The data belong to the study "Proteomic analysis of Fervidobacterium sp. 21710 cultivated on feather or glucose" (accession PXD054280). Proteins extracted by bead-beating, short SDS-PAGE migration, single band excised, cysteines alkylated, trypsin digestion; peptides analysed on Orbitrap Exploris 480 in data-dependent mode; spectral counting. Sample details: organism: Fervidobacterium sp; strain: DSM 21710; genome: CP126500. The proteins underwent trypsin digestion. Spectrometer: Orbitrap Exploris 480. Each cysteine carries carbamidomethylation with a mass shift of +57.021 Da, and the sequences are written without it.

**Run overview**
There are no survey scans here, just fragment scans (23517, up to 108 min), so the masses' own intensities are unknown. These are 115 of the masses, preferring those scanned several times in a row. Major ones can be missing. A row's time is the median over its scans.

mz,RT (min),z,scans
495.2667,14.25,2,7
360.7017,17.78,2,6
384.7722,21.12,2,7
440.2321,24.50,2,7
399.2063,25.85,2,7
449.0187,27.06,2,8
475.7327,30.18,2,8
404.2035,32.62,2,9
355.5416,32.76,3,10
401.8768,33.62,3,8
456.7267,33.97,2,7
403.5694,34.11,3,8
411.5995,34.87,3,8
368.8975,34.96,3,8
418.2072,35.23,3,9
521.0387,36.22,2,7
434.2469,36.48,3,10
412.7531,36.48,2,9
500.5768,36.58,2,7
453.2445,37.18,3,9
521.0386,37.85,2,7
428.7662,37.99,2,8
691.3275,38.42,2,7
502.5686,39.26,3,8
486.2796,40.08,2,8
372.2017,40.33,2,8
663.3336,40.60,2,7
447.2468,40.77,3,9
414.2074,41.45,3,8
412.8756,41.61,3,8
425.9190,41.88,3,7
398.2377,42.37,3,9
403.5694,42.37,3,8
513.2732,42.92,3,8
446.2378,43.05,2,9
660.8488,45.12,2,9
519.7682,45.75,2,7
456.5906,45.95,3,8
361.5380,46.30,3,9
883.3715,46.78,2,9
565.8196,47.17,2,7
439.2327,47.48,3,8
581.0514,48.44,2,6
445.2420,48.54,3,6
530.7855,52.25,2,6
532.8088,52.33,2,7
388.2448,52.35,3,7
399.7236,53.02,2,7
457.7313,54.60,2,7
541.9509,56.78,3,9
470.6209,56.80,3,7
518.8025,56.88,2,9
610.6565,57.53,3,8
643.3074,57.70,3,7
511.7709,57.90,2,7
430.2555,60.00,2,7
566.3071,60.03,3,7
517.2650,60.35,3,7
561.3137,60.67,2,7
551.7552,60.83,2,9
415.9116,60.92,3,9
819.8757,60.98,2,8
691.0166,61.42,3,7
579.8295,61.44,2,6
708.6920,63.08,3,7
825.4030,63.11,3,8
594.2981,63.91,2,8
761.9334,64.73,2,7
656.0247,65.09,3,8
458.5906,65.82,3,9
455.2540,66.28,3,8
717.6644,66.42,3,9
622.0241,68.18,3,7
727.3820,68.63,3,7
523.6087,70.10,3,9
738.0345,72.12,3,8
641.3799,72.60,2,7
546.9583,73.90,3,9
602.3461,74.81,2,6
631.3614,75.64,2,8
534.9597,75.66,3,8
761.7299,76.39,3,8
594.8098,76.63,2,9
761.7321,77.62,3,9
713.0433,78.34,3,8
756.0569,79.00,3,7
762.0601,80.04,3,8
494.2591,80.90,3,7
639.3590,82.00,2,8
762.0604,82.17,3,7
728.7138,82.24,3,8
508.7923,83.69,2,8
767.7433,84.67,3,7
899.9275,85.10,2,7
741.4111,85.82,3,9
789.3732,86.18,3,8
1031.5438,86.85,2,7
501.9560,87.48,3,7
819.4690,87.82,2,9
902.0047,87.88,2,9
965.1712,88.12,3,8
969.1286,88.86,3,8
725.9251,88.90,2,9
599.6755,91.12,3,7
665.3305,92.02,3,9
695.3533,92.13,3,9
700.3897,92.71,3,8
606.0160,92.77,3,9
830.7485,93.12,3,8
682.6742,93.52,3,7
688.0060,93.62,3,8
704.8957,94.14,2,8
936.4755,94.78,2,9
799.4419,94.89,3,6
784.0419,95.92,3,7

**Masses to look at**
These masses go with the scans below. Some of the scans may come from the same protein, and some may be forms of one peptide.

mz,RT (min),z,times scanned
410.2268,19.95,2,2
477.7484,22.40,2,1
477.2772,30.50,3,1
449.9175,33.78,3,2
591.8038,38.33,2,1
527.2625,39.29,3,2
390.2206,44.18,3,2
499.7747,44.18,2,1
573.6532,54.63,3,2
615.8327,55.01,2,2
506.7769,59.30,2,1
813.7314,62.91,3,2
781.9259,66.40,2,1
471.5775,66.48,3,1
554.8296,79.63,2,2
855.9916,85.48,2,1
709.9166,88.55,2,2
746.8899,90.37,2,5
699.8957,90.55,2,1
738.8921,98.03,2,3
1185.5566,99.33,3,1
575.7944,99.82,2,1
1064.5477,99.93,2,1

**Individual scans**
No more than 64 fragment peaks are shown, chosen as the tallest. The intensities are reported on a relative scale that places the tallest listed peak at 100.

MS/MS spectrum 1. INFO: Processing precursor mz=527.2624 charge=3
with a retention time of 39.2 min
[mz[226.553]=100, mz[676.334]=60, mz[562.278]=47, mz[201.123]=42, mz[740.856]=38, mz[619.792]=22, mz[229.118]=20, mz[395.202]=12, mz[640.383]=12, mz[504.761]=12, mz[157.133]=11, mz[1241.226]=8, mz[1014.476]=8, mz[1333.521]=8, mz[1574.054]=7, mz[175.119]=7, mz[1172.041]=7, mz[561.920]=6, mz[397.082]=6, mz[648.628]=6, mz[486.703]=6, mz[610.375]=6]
Ranked matches:
1. VELDDRNETLGYR	confident
From: Threonine--tRNA ligase (thrS, A0A172T1V5, Fervidobacterium pennivorans)
Peaks accounted for:
175.119  y1
395.202  y3
504.761  y8^2
562.278  y9^2
619.792  y10^2
676.334  y11^2
740.856  y12^2
229.118  b2
201.123  a2

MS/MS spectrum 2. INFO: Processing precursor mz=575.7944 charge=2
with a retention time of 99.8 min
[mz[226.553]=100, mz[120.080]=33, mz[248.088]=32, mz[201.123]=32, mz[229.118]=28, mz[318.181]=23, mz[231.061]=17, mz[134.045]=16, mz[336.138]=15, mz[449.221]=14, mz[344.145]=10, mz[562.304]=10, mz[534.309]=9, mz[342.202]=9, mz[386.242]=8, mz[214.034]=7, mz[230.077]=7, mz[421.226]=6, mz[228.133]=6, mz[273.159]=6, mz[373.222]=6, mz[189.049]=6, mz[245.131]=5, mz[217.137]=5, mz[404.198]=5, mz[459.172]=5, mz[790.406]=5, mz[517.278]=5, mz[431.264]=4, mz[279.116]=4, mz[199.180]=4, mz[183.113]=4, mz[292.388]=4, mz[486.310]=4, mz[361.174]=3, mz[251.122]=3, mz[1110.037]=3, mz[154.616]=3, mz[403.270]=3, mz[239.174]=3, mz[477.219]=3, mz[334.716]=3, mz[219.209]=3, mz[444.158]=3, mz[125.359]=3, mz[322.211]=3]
Ranked matches:
1. LGFMLLDLND	confident
From: Glycosidase (ENL60_01215, A0A832IM57, Fervidobacterium pennivorans)
Peaks accounted for:
134.045  y1
248.088  y2
361.174  y3
318.181  b3
449.221  b4
562.304  b5
230.077  y2-H2O
231.061  y2-NH3
344.145  y3-NH3
459.172  y4-NH3
421.226  a4
534.309  a5
336.138  int(GFM)
342.202  int(LLD)
120.080  immonium F

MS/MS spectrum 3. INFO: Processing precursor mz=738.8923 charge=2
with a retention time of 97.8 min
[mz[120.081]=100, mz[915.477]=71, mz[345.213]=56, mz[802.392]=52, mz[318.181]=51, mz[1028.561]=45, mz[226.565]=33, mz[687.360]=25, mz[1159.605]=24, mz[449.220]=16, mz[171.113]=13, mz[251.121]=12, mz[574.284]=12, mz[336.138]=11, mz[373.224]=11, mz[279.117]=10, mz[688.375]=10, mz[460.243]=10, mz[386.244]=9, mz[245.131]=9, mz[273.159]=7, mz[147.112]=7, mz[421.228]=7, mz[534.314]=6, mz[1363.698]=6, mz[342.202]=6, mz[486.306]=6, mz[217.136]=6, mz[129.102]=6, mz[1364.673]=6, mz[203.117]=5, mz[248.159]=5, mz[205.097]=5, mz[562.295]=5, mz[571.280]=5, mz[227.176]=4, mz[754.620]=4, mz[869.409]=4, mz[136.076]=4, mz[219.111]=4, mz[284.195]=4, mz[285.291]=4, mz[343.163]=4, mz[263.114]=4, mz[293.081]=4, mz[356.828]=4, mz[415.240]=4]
Compared with scan 2, the neutral mass is about 326.20 Da heavier. Recurring here: scan 2's b3 and b4. Shifted by that mass: scan 2's y1 to 460.243 (y4 here), y2 to 574.284 (y5 here), y3 to 687.360 (y6 here).
Ranked matches:
1. LGFMLLDLNDPTK	confident
From: Glycosidase (ENL60_01215, A0A832IM57, Fervidobacterium pennivorans)
Peaks accounted for:
147.112  y1
248.159  y2
345.213  y3
460.243  y4
574.284  y5
687.360  y6
802.392  y7
915.477  y8
1028.561  y9
1159.605  y10
1363.698  y12
171.113  b2
318.181  b3
449.220  b4
129.102  y1-H2O
421.228  a4
205.097  int(GF)
217.136  int(ML-CO)
227.176  int(LL)
245.131  int(ML)
251.121  int(FM-CO)
279.117  int(FM)
336.138  int(GFM)
342.202  int(LLD)
343.163  int(DLN)
120.081  immonium F

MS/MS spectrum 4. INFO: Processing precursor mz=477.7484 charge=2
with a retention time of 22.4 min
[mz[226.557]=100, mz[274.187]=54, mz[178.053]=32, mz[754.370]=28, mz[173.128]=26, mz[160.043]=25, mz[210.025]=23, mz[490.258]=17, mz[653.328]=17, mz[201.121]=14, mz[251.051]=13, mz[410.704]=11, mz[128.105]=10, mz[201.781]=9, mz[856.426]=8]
Ranked matches:
1. VTTYTDVR	confident
From: SLH domain-containing protein (JM64_06845, A0A172T418, Fervidobacterium pennivorans)
Peaks accounted for:
274.187  y2
490.258  y4
653.328  y5
754.370  y6
201.121  b2
173.128  a2

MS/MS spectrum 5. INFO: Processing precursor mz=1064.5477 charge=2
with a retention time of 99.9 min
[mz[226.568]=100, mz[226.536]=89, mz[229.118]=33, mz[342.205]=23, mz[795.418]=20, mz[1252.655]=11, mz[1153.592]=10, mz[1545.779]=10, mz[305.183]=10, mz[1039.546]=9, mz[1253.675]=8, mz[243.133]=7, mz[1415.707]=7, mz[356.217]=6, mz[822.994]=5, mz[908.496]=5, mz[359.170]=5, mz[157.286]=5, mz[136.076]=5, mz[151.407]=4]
Ranked matches:
1. VELLEEYVNMIYDVLGTK	confident
From: SLH domain-containing protein (JM64_06845, A0A172T418, Fervidobacterium pennivorans)
Peaks accounted for:
305.183  y3
795.418  y7
908.496  y8
1039.546  y9
1153.592  y10
1252.655  y11
1415.707  y12
229.118  b2
342.205  b3
356.217  int(ELL)
136.076  immonium Y

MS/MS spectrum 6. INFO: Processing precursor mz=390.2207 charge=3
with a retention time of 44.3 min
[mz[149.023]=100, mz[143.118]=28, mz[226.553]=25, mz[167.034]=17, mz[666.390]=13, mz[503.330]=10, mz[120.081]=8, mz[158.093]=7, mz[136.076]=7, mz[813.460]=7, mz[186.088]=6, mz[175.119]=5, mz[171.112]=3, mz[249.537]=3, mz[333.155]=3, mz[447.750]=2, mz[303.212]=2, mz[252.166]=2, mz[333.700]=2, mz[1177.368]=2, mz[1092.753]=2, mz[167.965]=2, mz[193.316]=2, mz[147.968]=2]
Ranked matches:
1. GLNAFYSIKR	confident
From: a variant or close relative of Enolase (eno, A0A172T428, Fervidobacterium pennivorans)
Peaks accounted for:
175.119  y1
303.212  y2
503.330  y4
252.166  y4^2
666.390  y5
333.700  y5^2
813.460  y6
171.112  b2
158.093  y1-NH3
143.118  a2
333.155  int(NAF)
120.081  immonium F
136.076  immonium Y

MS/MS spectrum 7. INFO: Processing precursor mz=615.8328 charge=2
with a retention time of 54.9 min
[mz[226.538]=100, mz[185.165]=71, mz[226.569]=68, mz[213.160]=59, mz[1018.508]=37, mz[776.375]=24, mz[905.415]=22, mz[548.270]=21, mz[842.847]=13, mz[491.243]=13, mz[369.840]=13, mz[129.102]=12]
Ranked matches:
1. VLLELDGTENK	confident
From: Enolase (eno, A0A172T428, Fervidobacterium pennivorans)
Peaks accounted for:
491.243  y4
548.270  y5
776.375  y7
905.415  y8
1018.508  y9
213.160  b2
129.102  y1-H2O
185.165  a2

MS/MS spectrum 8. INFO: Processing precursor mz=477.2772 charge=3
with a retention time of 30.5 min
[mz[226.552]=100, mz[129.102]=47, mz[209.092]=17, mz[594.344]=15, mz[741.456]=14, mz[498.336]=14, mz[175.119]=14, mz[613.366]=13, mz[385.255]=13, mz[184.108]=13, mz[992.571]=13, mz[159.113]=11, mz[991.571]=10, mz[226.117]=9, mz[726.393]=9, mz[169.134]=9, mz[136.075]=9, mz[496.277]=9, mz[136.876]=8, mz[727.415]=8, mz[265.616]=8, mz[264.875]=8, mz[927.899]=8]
Ranked matches:
1. NKPVSYKDLPIR	confident
From: Threonine--tRNA ligase (thrS, A0A172T1V5, Fervidobacterium pennivorans)
Peaks accounted for:
175.119  y1
385.255  y3
498.336  y4
613.366  y5
741.456  y6
991.571  y8
496.277  y8^2
594.344  y10^2
226.117  b2-NH3
136.075  immonium Y

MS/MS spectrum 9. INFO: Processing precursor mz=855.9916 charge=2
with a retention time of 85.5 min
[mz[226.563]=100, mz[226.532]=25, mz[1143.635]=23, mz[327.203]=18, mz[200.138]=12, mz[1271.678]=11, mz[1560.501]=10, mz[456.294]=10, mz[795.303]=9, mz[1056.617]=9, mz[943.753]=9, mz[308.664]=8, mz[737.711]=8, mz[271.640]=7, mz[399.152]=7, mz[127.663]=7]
Ranked matches:
1. VLNIQSTIDTGLPAIR	leaning
2. VLNIQSTIDTGLPALR	doubtful
The sequence fits with Ile and with Leu.
From: SLH domain-containing protein (JM64_06845, A0A172T418, Fervidobacterium pennivorans)
Fragments explained for the leading candidate:
456.294  y4
1056.617  y10
1143.635  y11
1271.678  y12
327.203  b3

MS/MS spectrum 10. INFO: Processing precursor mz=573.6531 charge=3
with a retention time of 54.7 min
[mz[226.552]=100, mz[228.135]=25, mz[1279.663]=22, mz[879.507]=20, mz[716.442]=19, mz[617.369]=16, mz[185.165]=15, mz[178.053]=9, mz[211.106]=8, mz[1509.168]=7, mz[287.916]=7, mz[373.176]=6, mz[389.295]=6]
Ranked matches:
1. VQIVGDDLYVTNVKR	fairly confident
From: Enolase (eno, A0A172T428, Fervidobacterium pennivorans)
Peaks accounted for:
617.369  y5
716.442  y6
879.507  y7
1279.663  y11
228.135  b2
211.106  b2-NH3

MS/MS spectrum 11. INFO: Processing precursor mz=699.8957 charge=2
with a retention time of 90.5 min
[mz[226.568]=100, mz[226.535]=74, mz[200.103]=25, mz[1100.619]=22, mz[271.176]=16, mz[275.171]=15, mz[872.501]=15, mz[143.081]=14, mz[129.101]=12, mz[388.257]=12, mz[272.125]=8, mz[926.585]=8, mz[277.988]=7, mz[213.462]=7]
Ranked matches:
1. AAGVDIEELIIGAK	fairly confident
From: Glucose-6-phosphate isomerase (pgi, A0A172T121, Fervidobacterium pennivorans)
Peaks accounted for:
275.171  y3
388.257  y4
872.501  y8
1100.619  y10
143.081  b2
200.103  b3
129.101  y1-H2O
272.125  int(GVD)

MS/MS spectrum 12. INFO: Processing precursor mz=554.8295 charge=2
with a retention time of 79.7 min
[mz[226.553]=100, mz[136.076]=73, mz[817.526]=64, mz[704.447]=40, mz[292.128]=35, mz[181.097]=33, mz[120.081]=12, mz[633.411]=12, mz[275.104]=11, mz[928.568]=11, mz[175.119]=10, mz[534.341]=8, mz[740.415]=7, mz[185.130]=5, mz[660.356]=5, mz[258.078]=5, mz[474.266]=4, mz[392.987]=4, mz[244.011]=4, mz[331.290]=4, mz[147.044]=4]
Ranked matches:
1. YQIAVFLVR	confident
From: SLH domain-containing protein (JM64_06845, A0A172T418, Fervidobacterium pennivorans)
Peaks accounted for:
175.119  y1
534.341  y4
633.411  y5
704.447  y6
817.526  y7
292.128  b2
928.568  y8-NH3
275.104  b2-NH3
185.130  int(IA)
120.081  immonium F
136.076  immonium Y

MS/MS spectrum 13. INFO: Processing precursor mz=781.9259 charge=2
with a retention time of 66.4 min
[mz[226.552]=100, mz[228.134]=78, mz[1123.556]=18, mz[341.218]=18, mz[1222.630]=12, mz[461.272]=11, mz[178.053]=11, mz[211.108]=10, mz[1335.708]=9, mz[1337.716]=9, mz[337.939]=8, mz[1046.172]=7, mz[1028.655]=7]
Against scan 10, this peptide measures about 156.10 Da lighter. Shared peaks include that scan's b2. Moved by the same mass: scan 10's y5 to 461.272 (y4 here), y11 to 1123.556 (y10 here).
Ranked matches:
1. VQIVGDDLYVTNVK	fairly confident
From: Enolase (eno, A0A172T428, Fervidobacterium pennivorans)
Peaks accounted for:
461.272  y4
1123.556  y10
1222.630  y11
1335.708  y12
228.134  b2
341.218  b3
211.108  b2-NH3

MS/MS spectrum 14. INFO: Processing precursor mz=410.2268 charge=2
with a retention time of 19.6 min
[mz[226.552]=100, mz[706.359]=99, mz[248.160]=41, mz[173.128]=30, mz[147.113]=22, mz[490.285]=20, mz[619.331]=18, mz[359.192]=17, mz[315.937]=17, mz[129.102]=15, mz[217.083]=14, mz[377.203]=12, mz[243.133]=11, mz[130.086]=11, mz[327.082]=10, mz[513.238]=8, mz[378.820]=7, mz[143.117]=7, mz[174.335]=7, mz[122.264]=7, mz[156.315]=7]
Ranked matches:
1. LSELETK	fairly confident
From: SLH domain-containing protein (JM64_06845, A0A172T418, Fervidobacterium pennivorans)
Peaks accounted for:
147.113  y1
248.160  y2
377.203  y3
490.285  y4
619.331  y5
706.359  y6
129.102  y1-H2O
130.086  y1-NH3
359.192  y3-H2O
173.128  a2
217.083  int(SE)
243.133  int(EL)

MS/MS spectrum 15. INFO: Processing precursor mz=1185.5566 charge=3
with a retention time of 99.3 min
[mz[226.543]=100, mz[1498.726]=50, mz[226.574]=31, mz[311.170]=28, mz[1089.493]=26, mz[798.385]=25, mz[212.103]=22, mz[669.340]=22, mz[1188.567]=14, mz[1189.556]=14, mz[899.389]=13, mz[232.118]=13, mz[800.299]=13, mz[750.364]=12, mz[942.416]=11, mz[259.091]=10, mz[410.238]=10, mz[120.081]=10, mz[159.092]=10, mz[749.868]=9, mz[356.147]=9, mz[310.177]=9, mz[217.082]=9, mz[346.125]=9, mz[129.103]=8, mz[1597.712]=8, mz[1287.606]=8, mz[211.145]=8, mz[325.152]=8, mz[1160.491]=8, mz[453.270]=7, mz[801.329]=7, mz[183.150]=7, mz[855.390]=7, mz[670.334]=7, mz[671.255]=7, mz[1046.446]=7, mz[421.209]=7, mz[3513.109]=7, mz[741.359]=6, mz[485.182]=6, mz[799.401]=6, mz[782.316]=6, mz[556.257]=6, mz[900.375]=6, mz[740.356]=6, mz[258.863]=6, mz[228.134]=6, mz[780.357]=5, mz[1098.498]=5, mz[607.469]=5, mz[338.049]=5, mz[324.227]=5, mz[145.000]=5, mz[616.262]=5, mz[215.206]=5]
Ranked matches:
1. SEEPILEPEEEWEVFGGVPNVVFSDAMVEYK	confident
From: Glycosidase (ENL60_01215, A0A832IM57, Fervidobacterium pennivorans)
Peaks accounted for:
310.177  y2
740.356  y6
855.390  y7
942.416  y8
1089.493  y9
1188.567  y10
1287.606  y11
1498.726  y13
749.868  y13^2
799.401  y14^2
217.082  b2
346.125  b3
556.257  b5
669.340  b6
798.385  b7
1597.712  b13
129.103  y1-H2O
421.209  y3-H2O
741.359  y13-NH3^2
311.170  int(VPN)
324.227  int(PIL)
356.147  int(EEP)
410.238  int(VPNV)
453.270  int(EPIL)
120.081  immonium F
159.092  immonium W
750.364  y13^2 isotope

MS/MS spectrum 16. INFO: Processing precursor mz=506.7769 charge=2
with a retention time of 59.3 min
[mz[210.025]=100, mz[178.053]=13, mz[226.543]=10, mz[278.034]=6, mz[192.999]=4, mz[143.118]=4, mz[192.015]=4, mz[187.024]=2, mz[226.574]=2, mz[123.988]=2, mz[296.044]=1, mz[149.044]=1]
Ranked matches:
1. GLNAFYSIK	tentative
From: a variant or close relative of Enolase (eno, A0A172T428, Fervidobacterium pennivorans), if the peptide is right
Peaks accounted for:
143.118  a2

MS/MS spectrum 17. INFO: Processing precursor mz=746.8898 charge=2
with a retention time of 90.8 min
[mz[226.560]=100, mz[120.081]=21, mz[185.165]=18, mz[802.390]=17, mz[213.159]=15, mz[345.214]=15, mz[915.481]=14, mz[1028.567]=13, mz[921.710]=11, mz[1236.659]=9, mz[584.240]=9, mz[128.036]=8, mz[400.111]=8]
Against scan 3, the neutral mass is about 16.00 Da heavier. Shared peaks include scan 3's y3, y7, y8 and y9.
Ranked matches:
1. LGFM[Oxidation]LLDLNDPTK	fairly confident
From: Glycosidase (ENL60_01215, A0A832IM57, Fervidobacterium pennivorans)
Peaks accounted for:
345.214  y3
802.390  y7
915.481  y8
1028.567  y9
120.081  immonium F

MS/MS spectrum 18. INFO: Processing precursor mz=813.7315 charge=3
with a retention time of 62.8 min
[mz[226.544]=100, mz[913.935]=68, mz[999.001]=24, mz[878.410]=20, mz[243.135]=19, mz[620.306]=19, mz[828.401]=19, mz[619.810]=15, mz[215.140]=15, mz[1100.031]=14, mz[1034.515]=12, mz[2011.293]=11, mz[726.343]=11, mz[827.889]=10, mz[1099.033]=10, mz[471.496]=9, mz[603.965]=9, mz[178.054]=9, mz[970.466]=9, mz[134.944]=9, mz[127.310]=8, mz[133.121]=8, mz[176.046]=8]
Ranked matches:
1. LEEAGIATGFPDGTYRGDEAITR	fairly confident
From: SLH domain-containing protein (JM64_06845, A0A172T418, Fervidobacterium pennivorans)
Peaks accounted for:
619.810  y11^2
827.889  y15^2
878.410  y16^2
913.935  y17^2
970.466  y18^2
999.001  y19^2
1034.515  y20^2
1099.033  y21^2
243.135  b2
215.140  a2
620.306  y11^2 isotope

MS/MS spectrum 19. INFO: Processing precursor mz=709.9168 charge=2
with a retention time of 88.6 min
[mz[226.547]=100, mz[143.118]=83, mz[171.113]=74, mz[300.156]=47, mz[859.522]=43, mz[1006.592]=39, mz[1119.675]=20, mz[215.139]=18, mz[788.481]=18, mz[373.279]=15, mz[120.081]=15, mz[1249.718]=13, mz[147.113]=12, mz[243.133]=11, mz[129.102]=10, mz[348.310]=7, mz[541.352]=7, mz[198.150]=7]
Ranked matches:
1. GIELFATNSILIK	confident
From: Enolase (eno, A0A172T428, Fervidobacterium pennivorans)
Peaks accounted for:
147.113  y1
373.279  y3
788.481  y7
859.522  y8
1006.592  y9
1119.675  y10
171.113  b2
300.156  b3
129.102  y1-H2O
143.118  a2
215.139  int(IE-CO)
243.133  int(IE)
120.081  immonium F

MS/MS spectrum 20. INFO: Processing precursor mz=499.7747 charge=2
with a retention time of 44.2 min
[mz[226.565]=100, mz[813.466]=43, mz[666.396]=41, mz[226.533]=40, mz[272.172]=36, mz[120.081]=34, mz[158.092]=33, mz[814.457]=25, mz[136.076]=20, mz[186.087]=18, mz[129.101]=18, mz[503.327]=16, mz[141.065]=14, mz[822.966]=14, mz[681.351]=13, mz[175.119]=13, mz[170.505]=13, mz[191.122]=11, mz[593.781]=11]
Against scan 6, the neutral mass is about 170.11 Da lighter. Shared peaks include that scan's y1, y4, y5 and y6.
Ranked matches:
1. NAFYSIKR	confident
From: a variant or close relative of Enolase (eno, A0A172T428, Fervidobacterium pennivorans)
Peaks accounted for:
175.119  y1
503.327  y4
666.396  y5
813.466  y6
186.087  b2
158.092  a2
120.081  immonium F
136.076  immonium Y

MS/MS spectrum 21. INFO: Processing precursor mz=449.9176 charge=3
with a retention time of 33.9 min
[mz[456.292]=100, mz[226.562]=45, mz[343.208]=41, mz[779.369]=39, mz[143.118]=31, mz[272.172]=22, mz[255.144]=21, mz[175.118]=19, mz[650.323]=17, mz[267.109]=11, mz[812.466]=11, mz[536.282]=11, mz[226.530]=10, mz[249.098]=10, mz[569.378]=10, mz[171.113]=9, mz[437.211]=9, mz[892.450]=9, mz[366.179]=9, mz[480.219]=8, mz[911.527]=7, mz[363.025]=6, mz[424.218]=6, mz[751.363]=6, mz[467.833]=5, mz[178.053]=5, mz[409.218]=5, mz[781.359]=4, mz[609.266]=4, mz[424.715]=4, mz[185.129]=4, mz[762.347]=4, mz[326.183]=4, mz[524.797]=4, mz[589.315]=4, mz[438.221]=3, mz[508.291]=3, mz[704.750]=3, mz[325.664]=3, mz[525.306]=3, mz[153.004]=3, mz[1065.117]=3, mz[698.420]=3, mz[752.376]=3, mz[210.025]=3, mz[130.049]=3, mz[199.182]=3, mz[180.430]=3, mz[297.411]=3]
Ranked matches:
1. AVEHVNEIIAPR	confident
From: Enolase (eno, A0A172T428, Fervidobacterium pennivorans)
Peaks accounted for:
175.118  y1
272.172  y2
343.208  y3
456.292  y4
569.378  y5
698.420  y6
812.466  y7
911.527  y8
524.797  y9^2
589.315  y10^2
171.113  b2
437.211  b4
536.282  b5
650.323  b6
325.664  b6^2
779.369  b7
892.450  b8
255.144  y2-NH3
326.183  y3-NH3
762.347  b7-NH3
438.221  b8-NH3^2
143.118  a2
409.218  a4
508.291  a5
185.129  int(IA)
249.098  int(EH-H2O)
267.109  int(EH)
366.179  int(VEH)
480.219  int(EHVN)

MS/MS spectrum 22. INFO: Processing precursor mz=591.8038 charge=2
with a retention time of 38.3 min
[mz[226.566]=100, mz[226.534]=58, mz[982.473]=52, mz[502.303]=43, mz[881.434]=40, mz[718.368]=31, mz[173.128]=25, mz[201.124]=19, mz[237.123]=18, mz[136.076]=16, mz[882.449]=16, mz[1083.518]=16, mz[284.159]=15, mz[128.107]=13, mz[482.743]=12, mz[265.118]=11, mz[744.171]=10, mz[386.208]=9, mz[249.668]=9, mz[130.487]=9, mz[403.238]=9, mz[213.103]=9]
Compared with scan 4, this peptide measures about 228.11 Da heavier. Recurring here: that scan's b2. Moved by the same mass: scan 4's y2 to 502.303 (y4 here), y4 to 718.368 (y6 here), y5 to 881.434 (y7 here), y6 to 982.473 (y8 here).
Ranked matches:
1. VTTYTDVRVE	confident
From: SLH domain-containing protein (JM64_06845, A0A172T418, Fervidobacterium pennivorans)
Peaks accounted for:
403.238  y3
502.303  y4
718.368  y6
881.434  y7
982.473  y8
1083.518  y9
201.124  b2
386.208  y3-NH3
482.743  y8-H2O^2
284.159  b3-H2O
173.128  a2
237.123  int(TY-CO)
265.118  int(TY)
136.076  immonium Y

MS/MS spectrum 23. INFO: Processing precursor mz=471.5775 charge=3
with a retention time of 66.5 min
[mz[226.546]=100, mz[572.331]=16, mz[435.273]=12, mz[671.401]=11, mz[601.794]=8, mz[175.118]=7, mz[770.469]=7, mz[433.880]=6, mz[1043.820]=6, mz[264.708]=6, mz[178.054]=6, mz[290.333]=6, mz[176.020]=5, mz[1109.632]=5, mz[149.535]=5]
Ranked matches:
1. LPSDDDVVHFLR	confident
From: Probable endonuclease 4 (nfo, A0A172T563, Fervidobacterium pennivorans)
Peaks accounted for:
175.118  y1
435.273  y3
572.331  y4
671.401  y5
770.469  y6
601.794  y10^2
433.880  y11^3

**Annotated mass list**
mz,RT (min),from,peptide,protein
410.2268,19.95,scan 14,LSELETK,SLH domain-containing protein (A0A172T418)
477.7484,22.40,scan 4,VTTYTDVR,SLH domain-containing protein (A0A172T418)
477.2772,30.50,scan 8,NKPVSYKDLPIR,thrS
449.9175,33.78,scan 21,AVEHVNEIIAPR,eno
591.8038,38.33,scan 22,VTTYTDVRVE,SLH domain-containing protein (A0A172T418)
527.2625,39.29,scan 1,VELDDRNETLGYR,thrS
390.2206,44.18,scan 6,GLNAFYSIKR,a variant or close relative of eno
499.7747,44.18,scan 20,NAFYSIKR,a variant or close relative of eno
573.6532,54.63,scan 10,VQIVGDDLYVTNVKR,eno
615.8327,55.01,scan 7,VLLELDGTENK,eno
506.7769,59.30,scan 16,GLNAFYSIK (uncertain),"a variant or close relative of eno, if the peptide is right"
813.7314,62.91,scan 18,LEEAGIATGFPDGTYRGDEAITR,SLH domain-containing protein (A0A172T418)
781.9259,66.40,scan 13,VQIVGDDLYVTNVK,eno
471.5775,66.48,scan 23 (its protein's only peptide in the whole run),LPSDDDVVHFLR,nfo (rests on one peptide)
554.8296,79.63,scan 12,YQIAVFLVR,SLH domain-containing protein (A0A172T418)
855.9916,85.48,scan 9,VLNIQSTIDTGLPAIR (I or L uncertain),SLH domain-containing protein (A0A172T418)
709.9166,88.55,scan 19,GIELFATNSILIK,eno
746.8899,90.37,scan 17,LGFM[Oxidation]LLDLNDPTK,Glycosidase (A0A832IM57)
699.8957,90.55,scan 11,AAGVDIEELIIGAK,pgi
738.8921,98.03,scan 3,LGFMLLDLNDPTK,Glycosidase (A0A832IM57)
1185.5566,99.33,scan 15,SEEPILEPEEEWEVFGGVPNVVFSDAMVEYK,Glycosidase (A0A832IM57)
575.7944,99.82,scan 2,LGFMLLDLND,Glycosidase (A0A832IM57)
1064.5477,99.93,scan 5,VELLEEYVNMIYDVLGTK,SLH domain-containing protein (A0A172T418)

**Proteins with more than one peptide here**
- Scans 1 and 8: 2 peptides of Threonine--tRNA ligase (thrS, A0A172T1V5, Fervidobacterium pennivorans). These scans cover residues 346-357 and 571-583 of its 643 residues.
- Scans 2, 3, 15 and 17: 3 peptides of Glycosidase (ENL60_01215, A0A832IM57, Fervidobacterium pennivorans). These scans cover residues 218-230 and 235-265 of its 296 residues.
- Scans 4, 5, 9, 12, 14, 18 and 22: 7 peptides of SLH domain-containing protein (JM64_06845, A0A172T418, Fervidobacterium pennivorans). These scans cover residues 37-68, 275-292, 309-331 and 348-357 of its 440 residues.
- Scans 6, 7, 10, 13, 19, 20 and 21: 7 peptides of Enolase (eno, A0A172T428, Fervidobacterium pennivorans) or of its close relatives. Scan 16 may belong here too.